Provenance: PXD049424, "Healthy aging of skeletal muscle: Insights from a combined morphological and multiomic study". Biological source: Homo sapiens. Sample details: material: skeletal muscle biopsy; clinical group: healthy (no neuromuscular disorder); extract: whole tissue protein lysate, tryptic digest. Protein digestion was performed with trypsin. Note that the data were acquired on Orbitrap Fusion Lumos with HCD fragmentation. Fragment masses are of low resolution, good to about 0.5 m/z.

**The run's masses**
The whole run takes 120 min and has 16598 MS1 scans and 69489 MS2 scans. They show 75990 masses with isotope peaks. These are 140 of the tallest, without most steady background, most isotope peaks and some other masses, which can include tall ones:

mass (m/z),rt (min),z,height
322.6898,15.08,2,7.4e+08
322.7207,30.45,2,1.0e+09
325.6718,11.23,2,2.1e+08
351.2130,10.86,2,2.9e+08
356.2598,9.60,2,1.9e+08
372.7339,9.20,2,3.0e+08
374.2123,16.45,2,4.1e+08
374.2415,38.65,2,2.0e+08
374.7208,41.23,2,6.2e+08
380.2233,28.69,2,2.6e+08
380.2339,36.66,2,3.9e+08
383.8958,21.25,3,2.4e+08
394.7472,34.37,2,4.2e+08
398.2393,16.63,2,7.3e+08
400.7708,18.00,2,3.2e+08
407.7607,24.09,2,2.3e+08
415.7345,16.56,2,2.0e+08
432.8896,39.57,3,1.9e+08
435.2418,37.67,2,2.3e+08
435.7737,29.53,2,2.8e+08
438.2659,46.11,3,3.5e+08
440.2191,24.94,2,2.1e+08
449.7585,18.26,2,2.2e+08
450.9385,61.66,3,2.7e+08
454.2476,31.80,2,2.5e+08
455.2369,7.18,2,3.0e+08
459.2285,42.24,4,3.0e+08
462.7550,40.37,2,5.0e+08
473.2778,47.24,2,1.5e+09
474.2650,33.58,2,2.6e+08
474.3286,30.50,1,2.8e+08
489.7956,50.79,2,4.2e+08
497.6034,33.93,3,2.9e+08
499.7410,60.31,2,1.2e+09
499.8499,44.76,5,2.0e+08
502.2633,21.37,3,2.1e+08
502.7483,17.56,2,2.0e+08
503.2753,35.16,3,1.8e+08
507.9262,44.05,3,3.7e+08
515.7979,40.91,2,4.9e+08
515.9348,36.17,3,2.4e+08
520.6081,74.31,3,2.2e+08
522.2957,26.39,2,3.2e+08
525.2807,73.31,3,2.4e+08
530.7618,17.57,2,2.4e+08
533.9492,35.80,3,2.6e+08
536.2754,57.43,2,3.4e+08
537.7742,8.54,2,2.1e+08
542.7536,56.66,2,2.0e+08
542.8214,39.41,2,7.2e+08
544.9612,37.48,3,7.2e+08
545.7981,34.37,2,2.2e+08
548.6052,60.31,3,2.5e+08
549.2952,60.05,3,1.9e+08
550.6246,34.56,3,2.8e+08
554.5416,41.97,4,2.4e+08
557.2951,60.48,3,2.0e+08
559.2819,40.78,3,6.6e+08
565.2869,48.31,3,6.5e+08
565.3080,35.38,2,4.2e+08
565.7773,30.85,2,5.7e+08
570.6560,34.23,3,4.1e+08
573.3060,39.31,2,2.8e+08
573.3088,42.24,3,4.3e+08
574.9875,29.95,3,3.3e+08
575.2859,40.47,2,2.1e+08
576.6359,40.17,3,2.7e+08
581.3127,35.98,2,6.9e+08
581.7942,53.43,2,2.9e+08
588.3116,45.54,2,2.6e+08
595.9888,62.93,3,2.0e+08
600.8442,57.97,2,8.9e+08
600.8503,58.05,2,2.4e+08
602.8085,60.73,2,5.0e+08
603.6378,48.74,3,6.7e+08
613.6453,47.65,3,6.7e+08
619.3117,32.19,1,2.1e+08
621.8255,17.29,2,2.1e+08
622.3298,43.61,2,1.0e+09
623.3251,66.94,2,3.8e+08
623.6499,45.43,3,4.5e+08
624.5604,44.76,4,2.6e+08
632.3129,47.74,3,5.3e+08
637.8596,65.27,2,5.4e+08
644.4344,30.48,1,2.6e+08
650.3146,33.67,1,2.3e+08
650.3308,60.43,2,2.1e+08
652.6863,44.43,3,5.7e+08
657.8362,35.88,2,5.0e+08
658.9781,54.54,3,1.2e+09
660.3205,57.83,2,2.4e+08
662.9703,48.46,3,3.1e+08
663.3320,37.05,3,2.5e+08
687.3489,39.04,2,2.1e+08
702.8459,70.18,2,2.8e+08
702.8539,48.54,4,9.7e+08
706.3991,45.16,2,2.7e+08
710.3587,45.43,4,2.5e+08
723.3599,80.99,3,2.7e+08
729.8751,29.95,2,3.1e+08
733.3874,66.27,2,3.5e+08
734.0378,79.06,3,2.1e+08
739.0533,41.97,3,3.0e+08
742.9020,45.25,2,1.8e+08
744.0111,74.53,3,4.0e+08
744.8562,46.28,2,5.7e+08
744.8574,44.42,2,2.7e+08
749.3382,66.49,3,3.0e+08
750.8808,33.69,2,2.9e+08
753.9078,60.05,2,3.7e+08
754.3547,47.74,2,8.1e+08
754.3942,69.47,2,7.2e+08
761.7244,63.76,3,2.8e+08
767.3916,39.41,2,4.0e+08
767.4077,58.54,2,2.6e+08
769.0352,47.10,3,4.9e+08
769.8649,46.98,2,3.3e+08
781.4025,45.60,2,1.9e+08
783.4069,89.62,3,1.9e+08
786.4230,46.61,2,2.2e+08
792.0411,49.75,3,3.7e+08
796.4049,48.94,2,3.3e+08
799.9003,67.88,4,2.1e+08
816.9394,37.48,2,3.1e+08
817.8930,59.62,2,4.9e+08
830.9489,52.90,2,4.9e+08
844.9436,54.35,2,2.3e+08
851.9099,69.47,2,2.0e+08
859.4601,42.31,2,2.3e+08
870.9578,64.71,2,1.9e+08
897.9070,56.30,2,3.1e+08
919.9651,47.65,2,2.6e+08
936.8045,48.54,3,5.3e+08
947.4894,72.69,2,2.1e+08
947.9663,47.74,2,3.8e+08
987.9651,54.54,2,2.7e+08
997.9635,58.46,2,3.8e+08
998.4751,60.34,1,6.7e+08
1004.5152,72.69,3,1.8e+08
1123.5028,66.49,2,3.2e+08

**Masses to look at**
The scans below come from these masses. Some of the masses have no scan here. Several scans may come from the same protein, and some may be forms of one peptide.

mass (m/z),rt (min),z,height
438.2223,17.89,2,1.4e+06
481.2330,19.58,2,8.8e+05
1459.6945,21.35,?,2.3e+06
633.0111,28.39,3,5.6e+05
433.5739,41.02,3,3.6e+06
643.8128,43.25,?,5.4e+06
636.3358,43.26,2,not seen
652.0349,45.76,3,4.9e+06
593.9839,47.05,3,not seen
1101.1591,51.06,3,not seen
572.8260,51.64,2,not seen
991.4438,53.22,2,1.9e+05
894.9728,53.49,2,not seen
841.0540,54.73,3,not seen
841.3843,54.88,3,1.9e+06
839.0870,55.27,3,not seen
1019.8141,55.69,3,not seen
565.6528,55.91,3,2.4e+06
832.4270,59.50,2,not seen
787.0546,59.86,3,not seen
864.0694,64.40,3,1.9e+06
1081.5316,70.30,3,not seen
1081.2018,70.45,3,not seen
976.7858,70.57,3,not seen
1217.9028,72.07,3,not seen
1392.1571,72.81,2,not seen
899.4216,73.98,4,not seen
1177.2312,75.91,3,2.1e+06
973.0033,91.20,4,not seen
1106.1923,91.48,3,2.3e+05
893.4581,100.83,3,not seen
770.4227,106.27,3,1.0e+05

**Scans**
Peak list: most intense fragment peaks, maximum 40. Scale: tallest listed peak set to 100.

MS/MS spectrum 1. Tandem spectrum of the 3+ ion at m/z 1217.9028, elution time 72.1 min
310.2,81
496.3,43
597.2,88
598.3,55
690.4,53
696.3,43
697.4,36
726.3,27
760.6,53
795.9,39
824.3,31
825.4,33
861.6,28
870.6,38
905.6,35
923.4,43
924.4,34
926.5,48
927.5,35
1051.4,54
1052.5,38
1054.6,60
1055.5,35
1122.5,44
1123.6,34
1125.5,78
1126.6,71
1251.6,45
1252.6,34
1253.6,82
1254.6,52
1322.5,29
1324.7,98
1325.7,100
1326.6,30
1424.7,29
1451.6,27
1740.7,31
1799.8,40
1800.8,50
Labelled peaks:
y2: 310.2
y3: 496.3
y4: 597.2
y5: 696.3
y6: 825.4
y7: 926.5
y8: 1054.6
y9: 1125.5
y10: 1253.6
y11: 1324.7
y15: 1799.8
b7: 824.3
b8: 923.4
b9: 1051.4
b10: 1122.5
b11: 1251.6
b12: 1322.5
b13^2+: 690.4
b14^2+: 726.3
b17^2+: 870.6
b16-H2O^2+: 795.9
b17-H2O^2+: 861.6
y7 iso1: 927.5
b9 iso1: 1052.5
y8 iso1: 1055.5
b10 iso1: 1123.6
b11 iso1: 1252.6
y10 iso1: 1254.6
y11 iso1: 1325.7
y15 iso1: 1800.8
Assignment: EQSVHNEVQAEAGASAMLSC(+57.02)EVAQAQTEVTWYK [0.90]

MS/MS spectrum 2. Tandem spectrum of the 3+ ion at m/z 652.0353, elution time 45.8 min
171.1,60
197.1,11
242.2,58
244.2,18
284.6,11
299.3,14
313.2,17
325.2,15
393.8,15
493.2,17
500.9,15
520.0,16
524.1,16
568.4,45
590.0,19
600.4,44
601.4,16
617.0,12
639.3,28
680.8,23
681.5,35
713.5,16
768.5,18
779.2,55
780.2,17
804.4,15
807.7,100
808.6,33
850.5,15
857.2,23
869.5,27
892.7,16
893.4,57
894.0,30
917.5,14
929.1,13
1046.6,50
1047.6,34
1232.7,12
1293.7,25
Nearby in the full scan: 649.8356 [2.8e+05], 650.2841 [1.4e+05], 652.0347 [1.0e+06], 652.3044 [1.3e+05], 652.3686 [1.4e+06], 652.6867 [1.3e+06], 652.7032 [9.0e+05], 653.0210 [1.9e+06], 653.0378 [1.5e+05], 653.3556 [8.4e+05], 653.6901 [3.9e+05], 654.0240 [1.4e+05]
Labelled peaks:
y5: 600.4
y6: 713.5
y7: 850.5
y9: 1046.6
y9^2+: 524.1
y11: 1232.7
y11^2+: 617.0
y13^2+: 680.8
y15^2+: 779.2
y15^3+: 520.0
y16^2+: 807.7
y17^2+: 857.2
y18^2+: 892.7
b2: 171.1
b3: 242.2
a4: 313.2
y5 iso1: 601.4
y9 iso1: 1047.6
Assignment: VAAVGPVGAGEPVHLPQTVR [0.99]

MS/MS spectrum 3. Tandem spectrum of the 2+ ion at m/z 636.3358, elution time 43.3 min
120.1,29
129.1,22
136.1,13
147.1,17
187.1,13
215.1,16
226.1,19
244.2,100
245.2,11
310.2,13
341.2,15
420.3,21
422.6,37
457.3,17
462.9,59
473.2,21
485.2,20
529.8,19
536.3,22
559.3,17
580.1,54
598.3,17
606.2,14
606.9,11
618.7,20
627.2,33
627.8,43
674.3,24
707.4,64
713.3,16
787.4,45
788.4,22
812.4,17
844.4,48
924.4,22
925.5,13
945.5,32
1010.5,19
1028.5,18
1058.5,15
Labelled peaks:
y1: 147.1
y2: 244.2
y5: 559.3
y6: 674.3
y7: 787.4
y8: 924.4
y8^2+: 462.9
y9^2+: 536.3
y10^2+: 580.1
b4: 485.2
b5: 598.3
b6: 713.3
b7: 812.4
b9: 1028.5
y1-H2O: 129.1
y2-H2O: 226.1
b9-H2O: 1010.5
a4: 457.3
parent-H2O^2+: 627.2
imm. F: 120.1
y7 iso1: 788.4
y8 iso1: 925.5
Assignment: LSFHLDVSEPK [0.99]

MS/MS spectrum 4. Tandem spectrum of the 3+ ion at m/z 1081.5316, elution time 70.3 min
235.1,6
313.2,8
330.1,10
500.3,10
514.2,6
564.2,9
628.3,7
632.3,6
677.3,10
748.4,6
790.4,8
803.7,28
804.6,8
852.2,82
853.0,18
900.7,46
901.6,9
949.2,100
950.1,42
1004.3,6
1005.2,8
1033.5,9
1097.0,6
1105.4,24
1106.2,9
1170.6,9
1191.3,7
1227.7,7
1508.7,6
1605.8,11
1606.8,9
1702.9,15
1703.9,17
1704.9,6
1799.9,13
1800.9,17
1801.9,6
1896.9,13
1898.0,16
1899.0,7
Labelled peaks:
y4: 500.3
y5: 628.3
y8: 1033.5
y9: 1170.6
y12: 1508.7
y13: 1605.8
y13^2+: 803.7
y14: 1702.9
y14^2+: 852.2
y15: 1799.9
y15^2+: 900.7
y16: 1896.9
y16^2+: 949.2
y21^2+: 1191.3
b2: 235.1
b5: 564.2
b6: 677.3
b7: 790.4
y19^2+ or b21^2+: 1105.4
y13 iso1: 1606.8
y14 iso1: 1703.9
y15 iso1: 1800.9
y16 iso1: 1898.0
Assignment: YAEEALLAGDPSQPPPPPLQHYLEQPVER at M+1 [0.45]; or YAEEALLAGDPSQ(+0.98)PPPPPLQHYLEQPVER [0.25]; or YAEEALLAGDPSQPPPPPLQ(+0.98)HYLEQPVER [0.10]

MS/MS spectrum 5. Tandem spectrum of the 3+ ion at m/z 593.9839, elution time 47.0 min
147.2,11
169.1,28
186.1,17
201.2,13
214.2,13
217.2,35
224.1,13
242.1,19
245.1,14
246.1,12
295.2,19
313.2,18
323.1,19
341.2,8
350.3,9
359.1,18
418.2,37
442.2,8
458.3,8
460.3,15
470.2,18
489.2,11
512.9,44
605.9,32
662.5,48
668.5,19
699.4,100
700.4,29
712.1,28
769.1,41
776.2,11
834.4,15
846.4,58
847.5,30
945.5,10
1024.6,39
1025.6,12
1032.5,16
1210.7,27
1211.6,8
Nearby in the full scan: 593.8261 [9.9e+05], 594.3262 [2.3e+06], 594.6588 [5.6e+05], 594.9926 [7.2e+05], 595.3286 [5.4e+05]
Labelled peaks:
y1: 147.2
y6: 699.4
y6^2+: 350.3
y9: 1024.6
y9^2+: 512.9
y12^2+: 662.5
y12^3+: 442.2
y13^2+: 712.1
y15^2+: 834.4
y2-H2O: 242.1
b3-NH3: 341.2
b8-H2O^2+: 418.2
y11^2+ or b11^2+: 605.9
y11 or b11: 1210.7
y6 iso1: 700.4
y9 iso1: 1025.6
Assignment: IM(+15.99)N(-17.03)VIGEPIDERGPIK [0.65]

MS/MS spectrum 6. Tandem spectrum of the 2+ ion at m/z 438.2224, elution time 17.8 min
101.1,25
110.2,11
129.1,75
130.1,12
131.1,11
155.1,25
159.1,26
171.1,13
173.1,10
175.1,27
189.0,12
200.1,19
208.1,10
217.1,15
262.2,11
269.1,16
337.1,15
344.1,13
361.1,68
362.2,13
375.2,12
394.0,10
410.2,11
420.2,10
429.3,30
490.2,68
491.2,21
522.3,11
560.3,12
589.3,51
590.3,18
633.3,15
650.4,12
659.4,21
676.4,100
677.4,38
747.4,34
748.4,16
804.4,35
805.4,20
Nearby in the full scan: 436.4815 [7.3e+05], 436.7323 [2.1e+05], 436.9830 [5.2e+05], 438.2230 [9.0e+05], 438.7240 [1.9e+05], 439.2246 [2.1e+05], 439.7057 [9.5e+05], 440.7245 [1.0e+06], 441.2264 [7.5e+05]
Labelled peaks:
y1: 175.1
y2: 361.1
y3: 490.2
y4: 589.3
y5: 676.4
y6: 747.4
y7: 804.4
b2: 129.1
b3: 200.1
y2-NH3: 344.1
b4-H2O: 269.1
a2: 101.1
parent-H2O^2+: 429.3
imm. W: 159.1
y2 iso1: 362.2
y3 iso1: 491.2
y4 iso1: 590.3
y5 iso1: 677.4
y6 iso1: 748.4
y7 iso1: 805.4
Assignment: AGASVEWR [0.99]

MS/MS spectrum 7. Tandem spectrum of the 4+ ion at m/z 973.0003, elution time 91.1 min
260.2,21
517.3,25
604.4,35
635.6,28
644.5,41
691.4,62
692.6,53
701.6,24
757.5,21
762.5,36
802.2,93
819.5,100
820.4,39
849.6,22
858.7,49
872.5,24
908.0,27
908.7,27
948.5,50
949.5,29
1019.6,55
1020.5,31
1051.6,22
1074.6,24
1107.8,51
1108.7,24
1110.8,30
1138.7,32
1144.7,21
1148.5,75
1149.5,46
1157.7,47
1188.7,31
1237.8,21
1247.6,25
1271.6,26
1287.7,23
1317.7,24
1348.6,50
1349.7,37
Labelled peaks:
y5: 517.3
y6: 604.4
y7: 691.4
y8: 762.5
y9: 819.5
y10: 948.5
y11: 1019.6
y12: 1148.5
y13: 1247.6
y14: 1348.6
y35^3+: 1157.7
b13: 1287.7
b13^2+: 644.5
b16^2+: 802.2
b17^2+: 858.7
b25^2+: 1271.6
b9 or b17-H2O^2+: 849.6
b18^2+ or y19-H2O^2+: 908.0
y9 iso1: 820.4
y10 iso1: 949.5
y11 iso1: 1020.5
y12 iso1: 1149.5
y14 iso1: 1349.7
Assignment: FAISQSGASHSLTISDLVLEDAGQITVEAEGASSSAALR [0.90]

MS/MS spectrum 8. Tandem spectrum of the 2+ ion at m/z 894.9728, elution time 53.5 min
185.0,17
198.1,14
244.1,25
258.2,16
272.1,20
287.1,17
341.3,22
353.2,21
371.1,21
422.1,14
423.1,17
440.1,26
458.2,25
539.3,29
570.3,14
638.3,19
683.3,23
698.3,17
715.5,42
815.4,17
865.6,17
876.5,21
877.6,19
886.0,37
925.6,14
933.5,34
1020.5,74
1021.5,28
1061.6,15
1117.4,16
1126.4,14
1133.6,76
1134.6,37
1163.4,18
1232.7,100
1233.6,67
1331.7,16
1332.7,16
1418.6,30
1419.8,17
Labelled peaks:
y2: 244.1
y6: 715.5
y8: 933.5
y9: 1020.5
y10: 1133.6
y11: 1232.7
y12: 1331.7
y13: 1418.6
b3: 371.1
b4: 458.2
b3-H2O: 353.2
b4-H2O: 440.1
b5-H2O: 539.3
b6-H2O: 638.3
parent-H2O^2+: 886.0
y9 iso1: 1021.5
y10 iso1: 1134.6
y11 iso1: 1233.6
y12 iso1: 1332.7
y13 iso1: 1419.8
Assignment: ELQSVVLSCDFRPAPK [0.98]

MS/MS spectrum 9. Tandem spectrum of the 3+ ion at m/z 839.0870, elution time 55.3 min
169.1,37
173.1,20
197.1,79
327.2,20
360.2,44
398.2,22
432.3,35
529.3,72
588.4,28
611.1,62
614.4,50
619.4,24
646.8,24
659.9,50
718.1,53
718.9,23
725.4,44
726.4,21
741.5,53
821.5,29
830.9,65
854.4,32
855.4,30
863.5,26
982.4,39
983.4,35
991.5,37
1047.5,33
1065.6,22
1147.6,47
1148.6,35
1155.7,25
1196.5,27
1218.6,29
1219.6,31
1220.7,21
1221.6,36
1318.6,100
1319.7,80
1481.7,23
Labelled peaks:
y7: 725.4
y8: 854.4
y9: 982.4
y11: 1196.5
b3^2+: 197.1
b5: 619.4
b7: 863.5
b7^2+: 432.3
b10^2+: 611.1
b12^2+: 718.1
y7 iso1: 726.4
Assignment: RVHIIEDLEDVDVQEGSSATFR [0.90]

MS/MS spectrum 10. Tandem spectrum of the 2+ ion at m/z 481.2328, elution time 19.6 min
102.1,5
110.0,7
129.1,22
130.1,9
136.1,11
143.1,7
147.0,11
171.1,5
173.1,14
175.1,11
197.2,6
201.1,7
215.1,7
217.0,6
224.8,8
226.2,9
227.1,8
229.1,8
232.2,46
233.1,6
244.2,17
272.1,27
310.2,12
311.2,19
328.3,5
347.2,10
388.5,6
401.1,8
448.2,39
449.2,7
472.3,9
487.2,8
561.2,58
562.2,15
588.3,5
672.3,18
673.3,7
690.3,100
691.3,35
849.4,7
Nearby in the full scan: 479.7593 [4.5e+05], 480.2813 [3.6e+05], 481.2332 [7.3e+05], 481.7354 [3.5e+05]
Labelled peaks:
y1: 175.1
y2: 232.2
y3: 347.2
y4: 448.2
y4^2+: 224.8
y5: 561.2
y6: 690.3
b2: 173.1
b3: 272.1
b4: 401.1
y2-NH3: 215.1
y6-H2O: 672.3
a3: 244.2
parent-H2O^2+: 472.3
y4 iso1: 449.2
y5 iso1: 562.2
y6 iso1: 691.3
Assignment: DGVELTDGR [0.99]

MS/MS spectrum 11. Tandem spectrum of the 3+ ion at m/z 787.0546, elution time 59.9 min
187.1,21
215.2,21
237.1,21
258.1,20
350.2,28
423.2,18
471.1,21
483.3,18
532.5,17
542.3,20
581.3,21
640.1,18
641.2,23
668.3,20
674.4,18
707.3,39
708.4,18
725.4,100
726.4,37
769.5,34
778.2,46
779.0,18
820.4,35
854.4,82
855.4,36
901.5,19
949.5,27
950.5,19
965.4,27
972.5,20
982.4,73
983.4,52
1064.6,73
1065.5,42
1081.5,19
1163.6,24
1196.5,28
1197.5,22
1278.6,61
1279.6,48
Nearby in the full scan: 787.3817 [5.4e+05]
Compared with scan 9, the neutral mass is about 156.10 Da lighter. The peaks in common include that scan's y7, y8, y9 and y11. Shifted by that mass, divided by the ion's charge: that scan's b7 to 707.3 (b6 here), b12^2+ to 640.1 (b11^2+ here).
Labelled peaks:
y3: 423.2
y5: 581.3
y6: 668.3
y7: 725.4
y8: 854.4
y9: 982.4
y10: 1081.5
y11: 1196.5
b2: 237.1
b3: 350.2
b6: 707.3
b7: 820.4
b8: 949.5
b9: 1064.6
b10: 1163.6
b11: 1278.6
b11^2+: 640.1
y9-NH3: 965.4
y7 iso1: 726.4
y8 iso1: 855.4
b8 iso1: 950.5
y9 iso1: 983.4
b9 iso1: 1065.5
y11 iso1: 1197.5
b11 iso1: 1279.6
Assignment: VHIIEDLEDVDVQEGSSATFR [0.99]

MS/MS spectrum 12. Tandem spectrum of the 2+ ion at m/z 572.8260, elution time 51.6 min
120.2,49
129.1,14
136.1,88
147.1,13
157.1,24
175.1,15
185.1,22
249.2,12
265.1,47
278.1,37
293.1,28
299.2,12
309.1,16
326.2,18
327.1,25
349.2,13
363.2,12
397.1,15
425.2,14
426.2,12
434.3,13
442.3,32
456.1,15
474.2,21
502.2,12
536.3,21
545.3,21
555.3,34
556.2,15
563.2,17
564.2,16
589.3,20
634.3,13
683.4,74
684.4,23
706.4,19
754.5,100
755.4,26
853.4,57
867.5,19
Labelled peaks:
y1: 175.1
y4: 442.3
y5: 555.3
y7: 683.4
y8: 754.5
y9: 867.5
b3: 278.1
y1-H2O: 157.1
y3-H2O: 327.1
y4-NH3: 425.2
a4: 363.2
y9^2+ or a5: 434.3
imm. Y: 136.1
y5 iso1: 556.2
y7 iso1: 684.4
y8 iso1: 755.4
Assignment: GGYIAGALPGLR [0.99]

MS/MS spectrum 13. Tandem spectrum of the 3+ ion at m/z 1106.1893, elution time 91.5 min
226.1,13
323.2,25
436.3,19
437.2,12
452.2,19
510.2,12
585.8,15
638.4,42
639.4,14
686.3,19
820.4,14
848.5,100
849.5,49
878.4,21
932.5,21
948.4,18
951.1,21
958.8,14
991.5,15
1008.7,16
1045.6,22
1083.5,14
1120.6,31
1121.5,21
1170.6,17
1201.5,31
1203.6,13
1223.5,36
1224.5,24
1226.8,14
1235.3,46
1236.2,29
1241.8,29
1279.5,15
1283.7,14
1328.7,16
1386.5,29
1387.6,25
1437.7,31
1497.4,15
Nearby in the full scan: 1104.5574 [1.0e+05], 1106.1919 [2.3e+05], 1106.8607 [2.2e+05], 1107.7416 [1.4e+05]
Labelled peaks:
y4: 452.2
y6: 686.3
y8: 948.4
y10: 1120.6
y11: 1223.5
y12: 1386.5
y21^2+: 1235.3
b2: 226.1
b6: 638.4
b8: 848.5
b11: 1170.6
b11^2+: 585.8
b12: 1283.7
b6 iso1: 639.4
b8 iso1: 849.5
y10 iso1: 1121.5
y11 iso1: 1224.5
y12 iso1: 1387.6
Assignment: KPQNGIPLPPQIFNEEQYCGDFDSFFSAK [0.90]

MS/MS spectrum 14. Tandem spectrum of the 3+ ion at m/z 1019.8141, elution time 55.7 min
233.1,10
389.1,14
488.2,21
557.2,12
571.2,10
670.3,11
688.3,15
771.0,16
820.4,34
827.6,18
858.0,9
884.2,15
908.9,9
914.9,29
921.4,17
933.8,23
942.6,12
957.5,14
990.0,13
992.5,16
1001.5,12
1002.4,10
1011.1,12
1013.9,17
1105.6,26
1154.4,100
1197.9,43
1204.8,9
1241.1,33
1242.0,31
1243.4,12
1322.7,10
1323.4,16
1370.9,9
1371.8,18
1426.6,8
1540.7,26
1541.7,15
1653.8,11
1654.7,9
Labelled peaks:
y8: 921.4
y9: 992.5
y10: 1105.6
y13: 1426.6
y15: 1540.7
y15^2+: 771.0
y16: 1653.8
y16^2+: 827.6
y17^2+: 884.2
y22^2+: 1154.4
y23^2+: 1197.9
y24^2+: 1241.1
y25^2+: 1322.7
y26^2+: 1370.9
y26^3+: 914.9
y6-NH3: 688.3
a9: 820.4
y18^2+ or y27^3+: 933.8
parent-H2O^3+: 1013.9
y15 iso1: 1541.7
y16 iso1: 1654.7
Assignment: AGMGPYSSPSEQVLLGGPSHLASEEESQGR [0.90]

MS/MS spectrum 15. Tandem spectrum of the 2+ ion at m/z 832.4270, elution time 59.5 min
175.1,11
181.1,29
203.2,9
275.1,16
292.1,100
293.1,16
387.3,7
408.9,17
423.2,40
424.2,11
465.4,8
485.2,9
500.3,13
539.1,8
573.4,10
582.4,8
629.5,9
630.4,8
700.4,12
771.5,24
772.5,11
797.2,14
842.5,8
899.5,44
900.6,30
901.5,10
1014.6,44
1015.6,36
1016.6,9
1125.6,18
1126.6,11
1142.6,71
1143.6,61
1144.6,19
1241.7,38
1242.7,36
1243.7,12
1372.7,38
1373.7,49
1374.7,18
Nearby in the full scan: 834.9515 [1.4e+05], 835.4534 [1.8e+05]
Labelled peaks:
y1: 175.1
y3: 387.3
y4: 500.3
y5: 629.5
y6: 700.4
y7: 771.5
y8: 842.5
y9: 899.5
y10: 1014.6
y11: 1142.6
y12: 1241.7
y13: 1372.7
b2: 292.1
b3: 423.2
y11-NH3: 1125.6
b2-NH3: 275.1
b3 iso1: 424.2
y7 iso1: 772.5
y9 iso1: 900.6
y11-NH3 iso1: 1126.6
y11 iso1: 1143.6
y12 iso1: 1242.7
Assignment: YQMVQDGAAAELLVR [0.99]

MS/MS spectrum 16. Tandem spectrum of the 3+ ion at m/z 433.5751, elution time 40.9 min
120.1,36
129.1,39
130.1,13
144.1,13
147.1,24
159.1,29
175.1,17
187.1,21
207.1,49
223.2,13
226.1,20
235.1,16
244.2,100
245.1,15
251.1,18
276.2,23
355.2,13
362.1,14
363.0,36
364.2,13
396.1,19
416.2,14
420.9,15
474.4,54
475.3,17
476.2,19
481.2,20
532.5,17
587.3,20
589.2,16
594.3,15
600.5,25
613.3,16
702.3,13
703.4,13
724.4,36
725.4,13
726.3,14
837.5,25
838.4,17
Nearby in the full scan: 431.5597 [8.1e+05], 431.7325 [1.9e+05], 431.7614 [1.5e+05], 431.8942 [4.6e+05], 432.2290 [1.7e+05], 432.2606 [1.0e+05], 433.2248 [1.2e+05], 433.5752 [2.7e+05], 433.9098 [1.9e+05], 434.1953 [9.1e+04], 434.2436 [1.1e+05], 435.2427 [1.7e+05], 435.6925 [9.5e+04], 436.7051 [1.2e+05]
Labelled peaks:
y1: 147.1
y2: 244.2
y5: 587.3
y6: 724.4
y6^2+: 363.0
y7: 837.5
y10^2+: 600.5
b2: 187.1
y1-H2O: 129.1
y2-H2O: 226.1
y3-H2O: 355.2
a2: 159.1
y4 or y8-H2O^2+: 474.4
imm. F: 120.1
y6 iso1: 725.4
y7 iso1: 838.4
Assignment: VSFQLHITEPK [0.99]

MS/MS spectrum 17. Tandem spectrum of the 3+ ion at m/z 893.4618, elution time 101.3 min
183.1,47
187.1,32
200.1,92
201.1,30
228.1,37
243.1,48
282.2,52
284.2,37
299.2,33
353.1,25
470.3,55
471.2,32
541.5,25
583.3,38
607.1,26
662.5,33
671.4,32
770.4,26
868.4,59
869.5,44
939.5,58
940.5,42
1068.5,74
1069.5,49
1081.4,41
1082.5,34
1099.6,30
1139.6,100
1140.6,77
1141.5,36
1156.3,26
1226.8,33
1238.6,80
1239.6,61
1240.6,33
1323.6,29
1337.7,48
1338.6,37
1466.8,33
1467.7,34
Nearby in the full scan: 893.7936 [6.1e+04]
Labelled peaks:
y2: 284.2
y3: 470.3
y4: 583.3
y7: 868.4
y8: 939.5
y9: 1068.5
y10: 1139.6
y11: 1238.6
y12: 1337.7
y13: 1466.8
b2: 228.1
b3: 299.2
b11: 1099.6
b12^2+: 607.1
b13^2+: 671.4
b3-NH3: 282.2
b4-NH3: 353.1
b11-H2O^2+: 541.5
b13-H2O: 1323.6
b13-H2O^2+: 662.5
a2: 200.1
b8 or b15^2+: 770.4
y8 iso1: 940.5
y9 iso1: 1069.5
y10 iso1: 1140.6
y11 iso1: 1239.6
y12 iso1: 1338.6
y13 iso1: 1467.7
Assignment: QVAAGEDVSLELEVVAEAGEVIWHK [0.99]

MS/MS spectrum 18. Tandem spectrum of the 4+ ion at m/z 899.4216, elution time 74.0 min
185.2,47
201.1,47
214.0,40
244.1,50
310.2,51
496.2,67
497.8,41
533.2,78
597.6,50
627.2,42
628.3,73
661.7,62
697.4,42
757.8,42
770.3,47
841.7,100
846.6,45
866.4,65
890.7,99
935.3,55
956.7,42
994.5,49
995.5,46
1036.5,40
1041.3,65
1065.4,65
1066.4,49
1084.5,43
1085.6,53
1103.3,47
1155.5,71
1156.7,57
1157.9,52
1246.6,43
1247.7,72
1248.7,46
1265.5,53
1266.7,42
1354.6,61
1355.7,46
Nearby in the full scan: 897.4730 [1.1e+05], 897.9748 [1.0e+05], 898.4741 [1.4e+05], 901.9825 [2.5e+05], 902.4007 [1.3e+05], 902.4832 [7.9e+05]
Labelled peaks:
y2: 310.2
y3: 496.2
y4: 627.2
y8: 1084.5
y9: 1155.5
y11: 1354.6
b2: 244.1
b8: 866.4
b9: 994.5
b9^2+: 497.8
b10: 1065.4
b13^2+: 661.7
b14^2+: 697.4
b10^2+ or b5-H2O: 533.2
b12 or y23^2+: 1265.5
b10 iso1: 1066.4
y11 iso1: 1355.7
Assignment: DQVAHSEVQAEAGASATLSC(+57.02)EVAQAQTEVMWYK [0.99]

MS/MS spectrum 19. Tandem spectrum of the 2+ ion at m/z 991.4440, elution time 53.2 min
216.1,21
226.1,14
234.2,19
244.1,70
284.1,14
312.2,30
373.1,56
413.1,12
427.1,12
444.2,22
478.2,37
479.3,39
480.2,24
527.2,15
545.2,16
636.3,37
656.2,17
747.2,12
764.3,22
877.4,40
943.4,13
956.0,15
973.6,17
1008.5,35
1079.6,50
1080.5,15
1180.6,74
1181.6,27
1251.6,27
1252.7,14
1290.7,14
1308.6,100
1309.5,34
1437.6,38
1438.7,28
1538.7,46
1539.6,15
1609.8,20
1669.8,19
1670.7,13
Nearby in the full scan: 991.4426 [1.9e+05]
Labelled peaks:
y2: 234.2
y5: 636.3
y6: 764.3
y7: 877.4
y8: 1008.5
y9: 1079.6
y10: 1180.6
y11: 1251.6
y12: 1308.6
y13: 1437.6
y14: 1538.7
y15: 1609.8
b2: 244.1
b3: 373.1
b4: 444.2
b5: 545.2
b2-H2O: 226.1
b4-NH3: 427.1
b5-H2O: 527.2
b6-H2O: 656.2
a2: 216.1
y9 iso1: 1080.5
y10 iso1: 1181.6
y11 iso1: 1252.7
y12 iso1: 1309.5
y13 iso1: 1438.7
y14 iso1: 1539.6
Assignment: NEEATEGATAMLQC(+57.02)ELSK [0.99]

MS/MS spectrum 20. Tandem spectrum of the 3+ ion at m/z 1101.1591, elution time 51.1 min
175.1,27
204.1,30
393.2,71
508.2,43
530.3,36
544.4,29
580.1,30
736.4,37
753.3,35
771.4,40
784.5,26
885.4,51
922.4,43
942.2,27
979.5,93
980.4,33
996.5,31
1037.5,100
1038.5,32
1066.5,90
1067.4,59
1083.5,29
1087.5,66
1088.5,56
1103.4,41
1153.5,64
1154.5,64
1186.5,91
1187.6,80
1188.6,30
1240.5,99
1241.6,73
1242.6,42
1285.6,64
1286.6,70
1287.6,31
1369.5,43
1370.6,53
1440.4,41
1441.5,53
Labelled peaks:
y1: 175.1
y3: 393.2
y4: 508.2
y6: 736.4
y8: 922.4
y9: 979.5
y10: 1066.5
y11: 1153.5
y12: 1240.5
y13: 1369.5
y14: 1440.4
b10: 1087.5
b10^2+: 544.4
b11: 1186.5
b12: 1285.6
y9 iso1: 980.4
y10 iso1: 1067.4
b10 iso1: 1088.5
b11 iso1: 1187.6
y12 iso1: 1241.6
Assignment: FGQVTHSAC(+57.02)VVVSGSESEAESSSGGELDDAFR [0.90]

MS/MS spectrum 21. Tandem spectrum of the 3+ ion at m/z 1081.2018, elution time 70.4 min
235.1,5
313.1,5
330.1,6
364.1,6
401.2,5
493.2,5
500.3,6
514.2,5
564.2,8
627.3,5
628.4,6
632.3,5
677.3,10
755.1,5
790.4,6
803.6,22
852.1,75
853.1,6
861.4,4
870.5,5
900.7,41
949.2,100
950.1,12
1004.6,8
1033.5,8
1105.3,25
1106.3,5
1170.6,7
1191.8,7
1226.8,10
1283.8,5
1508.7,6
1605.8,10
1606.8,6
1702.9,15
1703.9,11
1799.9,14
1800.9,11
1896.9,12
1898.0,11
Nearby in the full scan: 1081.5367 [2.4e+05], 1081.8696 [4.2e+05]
Labelled peaks:
y4: 500.3
y5: 628.4
y7: 870.5
y9: 1170.6
y12: 1508.7
y12^2+: 755.1
y13: 1605.8
y13^2+: 803.6
y14: 1702.9
y14^2+: 852.1
y15: 1799.9
y15^2+: 900.7
y16: 1896.9
y16^2+: 949.2
y22^2+: 1226.8
b2: 235.1
b3: 364.1
b4: 493.2
b5: 564.2
b6: 677.3
b7: 790.4
b8: 861.4
y19^2+ or b21^2+: 1105.3
y13 iso1: 1606.8
y14 iso1: 1703.9
y15 iso1: 1800.9
y16 iso1: 1898.0
Assignment: YAEEALLAGDPSQPPPPPLQHYLEQPVER [0.90]

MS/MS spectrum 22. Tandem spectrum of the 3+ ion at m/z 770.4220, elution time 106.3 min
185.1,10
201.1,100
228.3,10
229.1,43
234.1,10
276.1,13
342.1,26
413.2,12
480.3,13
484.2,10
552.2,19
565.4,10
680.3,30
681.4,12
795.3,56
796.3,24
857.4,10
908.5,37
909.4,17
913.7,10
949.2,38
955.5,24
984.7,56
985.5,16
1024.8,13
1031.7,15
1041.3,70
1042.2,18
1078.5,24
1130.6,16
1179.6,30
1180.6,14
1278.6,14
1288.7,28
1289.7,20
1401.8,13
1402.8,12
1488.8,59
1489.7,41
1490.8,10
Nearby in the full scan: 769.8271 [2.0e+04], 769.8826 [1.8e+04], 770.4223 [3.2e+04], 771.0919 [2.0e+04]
Labelled peaks:
y2: 276.1
y4: 552.2
y5: 680.3
y6: 795.3
y7: 908.5
y9: 1078.5
y10: 1179.6
y11: 1278.6
y13: 1488.8
y15^2+: 857.4
y16^2+: 913.7
y17^2+: 949.2
y18^2+: 984.7
y19^2+: 1041.3
b2: 229.1
b3: 342.1
b4: 413.2
b5: 484.2
b11: 1130.6
b13: 1288.7
b14: 1401.8
a2: 201.1
y5 iso1: 681.4
y6 iso1: 796.3
y7 iso1: 909.4
y10 iso1: 1180.6
b13 iso1: 1289.7
b14 iso1: 1402.8
y13 iso1: 1489.7
Assignment: DILAALSHPLVTGLLDQFETR [0.99]

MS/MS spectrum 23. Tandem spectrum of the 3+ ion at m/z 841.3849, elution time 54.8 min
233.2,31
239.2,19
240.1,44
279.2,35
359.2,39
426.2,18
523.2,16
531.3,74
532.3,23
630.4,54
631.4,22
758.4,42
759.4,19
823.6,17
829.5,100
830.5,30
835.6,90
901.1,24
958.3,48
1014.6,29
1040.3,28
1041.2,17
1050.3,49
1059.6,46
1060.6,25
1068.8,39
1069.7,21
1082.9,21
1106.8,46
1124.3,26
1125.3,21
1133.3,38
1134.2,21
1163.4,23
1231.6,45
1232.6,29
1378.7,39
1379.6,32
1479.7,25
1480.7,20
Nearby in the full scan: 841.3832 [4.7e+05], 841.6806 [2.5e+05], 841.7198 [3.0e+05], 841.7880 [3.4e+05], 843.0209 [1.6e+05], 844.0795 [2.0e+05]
Labelled peaks:
y3: 359.2
y5: 531.3
y6: 630.4
y7: 758.4
y8: 829.5
y10: 1059.6
y12: 1231.6
y13: 1378.7
y14: 1479.7
y19^2+: 1040.3
y20^2+: 1068.8
y21^2+: 1133.3
b2-H2O: 239.2
b2-NH3: 240.1
b4-NH3: 426.2
b5-NH3: 523.2
y5 iso1: 532.3
y6 iso1: 631.4
y7 iso1: 759.4
y8 iso1: 830.5
y10 iso1: 1060.6
y12 iso1: 1232.6
y13 iso1: 1379.6
y14 iso1: 1480.7
Assignment: QQEGPMFSHTFGDTEAQVGDALR at M+1 [0.90]

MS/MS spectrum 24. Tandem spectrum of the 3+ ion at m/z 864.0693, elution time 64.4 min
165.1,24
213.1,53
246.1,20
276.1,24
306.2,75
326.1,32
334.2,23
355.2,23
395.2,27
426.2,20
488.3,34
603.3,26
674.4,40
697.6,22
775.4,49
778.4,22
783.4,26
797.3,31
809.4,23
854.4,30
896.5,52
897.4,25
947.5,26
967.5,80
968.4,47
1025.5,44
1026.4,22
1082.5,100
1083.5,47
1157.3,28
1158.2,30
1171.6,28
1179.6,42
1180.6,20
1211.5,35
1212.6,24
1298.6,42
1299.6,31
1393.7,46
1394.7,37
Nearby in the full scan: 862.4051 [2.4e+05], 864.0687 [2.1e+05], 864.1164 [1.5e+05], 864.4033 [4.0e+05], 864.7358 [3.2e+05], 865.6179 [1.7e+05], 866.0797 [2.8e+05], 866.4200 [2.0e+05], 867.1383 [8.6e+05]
Labelled peaks:
y2: 246.1
y4: 488.3
y5: 603.3
y6: 674.4
y7: 775.4
y9: 1025.5
y10: 1082.5
y11: 1211.5
y12: 1298.6
b7: 797.3
b8: 896.5
b9: 967.5
b11: 1179.6
b15^2+: 783.4
y13-H2O^2+: 697.6
b9 iso1: 968.4
y10 iso1: 1083.5
b11 iso1: 1180.6
y11 iso1: 1212.6
y12 iso1: 1299.6
Assignment: LPQEAEEVAPDLSEGYSTADELAR [0.90]

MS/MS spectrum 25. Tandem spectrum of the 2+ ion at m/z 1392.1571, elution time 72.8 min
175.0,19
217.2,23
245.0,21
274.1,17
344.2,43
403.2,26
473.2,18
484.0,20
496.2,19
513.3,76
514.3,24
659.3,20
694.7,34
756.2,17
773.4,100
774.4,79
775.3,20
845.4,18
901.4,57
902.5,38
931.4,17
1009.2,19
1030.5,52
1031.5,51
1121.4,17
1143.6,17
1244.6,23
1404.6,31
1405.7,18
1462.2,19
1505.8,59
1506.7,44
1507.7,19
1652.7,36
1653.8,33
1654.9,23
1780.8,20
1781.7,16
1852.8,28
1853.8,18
Labelled peaks:
y1: 175.0
y4: 513.3
y6: 773.4
y8: 901.4
y9: 1030.5
y10: 1143.6
y11: 1244.6
y12: 1404.6
y13: 1505.8
y14: 1652.7
y15: 1780.8
b4: 403.2
y4-NH3: 496.2
y5-NH3: 659.3
y4 iso1: 514.3
y8 iso1: 902.5
y12 iso1: 1405.7
y13 iso1: 1506.7
y14 iso1: 1653.8
y15 iso1: 1781.7
Assignment: ASPFVEGEDAQFTC(+57.02)TIEGAPYPQIR [0.99]

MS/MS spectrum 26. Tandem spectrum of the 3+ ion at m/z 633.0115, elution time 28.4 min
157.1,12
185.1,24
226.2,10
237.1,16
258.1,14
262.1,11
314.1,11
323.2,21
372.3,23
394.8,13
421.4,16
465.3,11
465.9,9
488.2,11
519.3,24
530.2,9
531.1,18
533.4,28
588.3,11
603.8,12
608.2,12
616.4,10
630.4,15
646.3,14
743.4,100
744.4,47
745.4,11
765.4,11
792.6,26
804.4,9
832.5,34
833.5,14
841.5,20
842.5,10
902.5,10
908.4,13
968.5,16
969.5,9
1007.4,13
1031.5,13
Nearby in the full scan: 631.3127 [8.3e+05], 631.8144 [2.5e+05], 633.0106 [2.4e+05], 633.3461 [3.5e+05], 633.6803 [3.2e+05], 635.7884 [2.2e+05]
Labelled peaks:
y2: 262.1
y4: 488.2
y6: 646.3
y7: 743.4
y7^2+: 372.3
y9: 968.5
y10^2+: 533.4
y15^2+: 792.6
b2: 185.1
b3: 314.1
b8: 832.5
b9^2+: 465.3
y1-H2O or a2: 157.1
y7 iso1: 744.4
b8 iso1: 833.5
y9 iso1: 969.5
Assignment: LAEPPKPVPPQPSAPESR [0.99]

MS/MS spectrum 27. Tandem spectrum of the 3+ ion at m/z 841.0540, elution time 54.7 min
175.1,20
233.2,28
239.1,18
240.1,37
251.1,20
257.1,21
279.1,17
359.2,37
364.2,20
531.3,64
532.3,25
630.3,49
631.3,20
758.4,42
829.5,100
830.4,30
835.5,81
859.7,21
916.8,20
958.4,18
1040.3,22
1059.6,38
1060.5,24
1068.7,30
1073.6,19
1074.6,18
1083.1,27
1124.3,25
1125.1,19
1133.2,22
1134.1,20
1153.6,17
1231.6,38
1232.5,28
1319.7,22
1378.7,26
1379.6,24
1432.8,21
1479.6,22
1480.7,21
Labelled peaks:
y1: 175.1
y3: 359.2
y5: 531.3
y6: 630.3
y7: 758.4
y8: 829.5
y9: 958.4
y10: 1059.6
y12: 1231.6
y13: 1378.7
y14: 1479.6
y19^2+: 1040.3
y20^2+: 1068.7
y21^2+: 1133.2
b2: 257.1
b2-H2O: 239.1
b2-NH3: 240.1
y5 iso1: 532.3
y6 iso1: 631.3
y8 iso1: 830.4
y10 iso1: 1060.5
y12 iso1: 1232.5
y13 iso1: 1379.6
y14 iso1: 1480.7
Assignment: QQEGPMFSHTFGDTEAQVGDALR [0.99]

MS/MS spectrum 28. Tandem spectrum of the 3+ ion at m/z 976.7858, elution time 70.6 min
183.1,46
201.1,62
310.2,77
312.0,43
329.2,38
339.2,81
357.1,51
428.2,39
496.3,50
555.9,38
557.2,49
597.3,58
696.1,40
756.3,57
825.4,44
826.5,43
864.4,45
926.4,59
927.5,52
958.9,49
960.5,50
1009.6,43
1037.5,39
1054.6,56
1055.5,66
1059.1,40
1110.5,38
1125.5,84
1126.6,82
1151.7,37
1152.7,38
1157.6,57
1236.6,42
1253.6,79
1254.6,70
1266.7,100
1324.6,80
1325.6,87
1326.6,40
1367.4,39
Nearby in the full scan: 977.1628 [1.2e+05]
Labelled peaks:
y2: 310.2
y3: 496.3
y4: 597.3
y6: 825.4
y7: 926.4
y8: 1054.6
y9: 1125.5
y10: 1253.6
y11: 1324.6
b3: 357.1
b4: 428.2
b5: 557.2
b8: 756.3
b3-H2O: 339.2
b12-H2O: 1110.5
a2: 201.1
a3: 329.2
y10 iso1: 1254.6
Assignment: EVQAEAGASATLSC(+57.02)EVAQAQTEVTWYK at M+1 [0.35]; or EVQAEAGASATLSC(+57.02)EVAQ(+0.98)AQTEVTWYK [0.30]; or EVQAEAGASATLSC(+57.02)EVAQAQ(+0.98)TEVTWYK [0.20]

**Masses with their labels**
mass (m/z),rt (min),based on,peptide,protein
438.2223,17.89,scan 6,AGASVEWR,OBSCN
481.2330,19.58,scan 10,DGVELTDGR,OBSCN
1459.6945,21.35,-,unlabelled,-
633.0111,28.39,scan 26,LAEPPKPVPPQPSAPESR,OBSCN
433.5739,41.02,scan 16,VSFQLHITEPK,OBSCN
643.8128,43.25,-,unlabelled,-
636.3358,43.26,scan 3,LSFHLDVSEPK,OBSCN
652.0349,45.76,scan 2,VAAVGPVGAGEPVHLPQTVR,OBSCN
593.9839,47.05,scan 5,IM(+15.99)N(-17.03)VIGEPIDERGPIK (uncertain),"ATP5F1B, if the peptide is right"
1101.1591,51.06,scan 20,FGQVTHSAC(+57.02)VVVSGSESEAESSSGGELDDAFR,OBSCN
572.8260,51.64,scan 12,GGYIAGALPGLR,OBSCN
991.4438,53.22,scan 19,NEEATEGATAMLQC(+57.02)ELSK,a variant or close relative of OBSCN
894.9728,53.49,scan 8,ELQSVVLSCDFRPAPK,OBSCN
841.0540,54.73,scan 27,QQEGPMFSHTFGDTEAQVGDALR,OBSCN
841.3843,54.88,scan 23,QQEGPMFSHTFGDTEAQVGDALR at M+1,OBSCN
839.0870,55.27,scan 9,RVHIIEDLEDVDVQEGSSATFR,OBSCN
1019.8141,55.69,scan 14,AGMGPYSSPSEQVLLGGPSHLASEEESQGR,OBSCN
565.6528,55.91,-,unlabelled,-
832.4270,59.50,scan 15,YQMVQDGAAAELLVR,OBSCN
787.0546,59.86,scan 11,VHIIEDLEDVDVQEGSSATFR,OBSCN
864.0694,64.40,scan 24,LPQEAEEVAPDLSEGYSTADELAR,OBSCN
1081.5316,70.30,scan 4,YAEEALLAGDPSQPPPPPLQHYLEQPVER at M+1 (only a guess),"OBSCN, if the peptide is right"
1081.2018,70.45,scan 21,YAEEALLAGDPSQPPPPPLQHYLEQPVER,OBSCN
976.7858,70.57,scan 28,EVQAEAGASATLSC(+57.02)EVAQAQTEVTWYK at M+1 (only a guess),"OBSCN, if the peptide is right"
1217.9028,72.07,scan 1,EQSVHNEVQAEAGASAMLSC(+57.02)EVAQAQTEVTWYK,OBSCN
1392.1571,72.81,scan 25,ASPFVEGEDAQFTC(+57.02)TIEGAPYPQIR,OBSCN
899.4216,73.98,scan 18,DQVAHSEVQAEAGASATLSC(+57.02)EVAQAQTEVMWYK,OBSCN
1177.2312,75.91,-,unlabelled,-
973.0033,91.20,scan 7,FAISQSGASHSLTISDLVLEDAGQITVEAEGASSSAALR,OBSCN
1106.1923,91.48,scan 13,KPQNGIPLPPQIFNEEQYCGDFDSFFSAK,SH3BGR
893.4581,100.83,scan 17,QVAAGEDVSLELEVVAEAGEVIWHK,OBSCN
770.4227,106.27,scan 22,DILAALSHPLVTGLLDQFETR,OBSCN

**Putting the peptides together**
- Scans 1, 2, 3, 6, 7, 8, 9, 10, 11, 12, 14, 15, 16, 17, 18, 19, 20, 21, 22, 23, 24, 25, 26 and 27: 23 peptides of Obscurin (OBSCN, Q5VST9) or of its close relatives. Scans 4 and 28 may belong here too.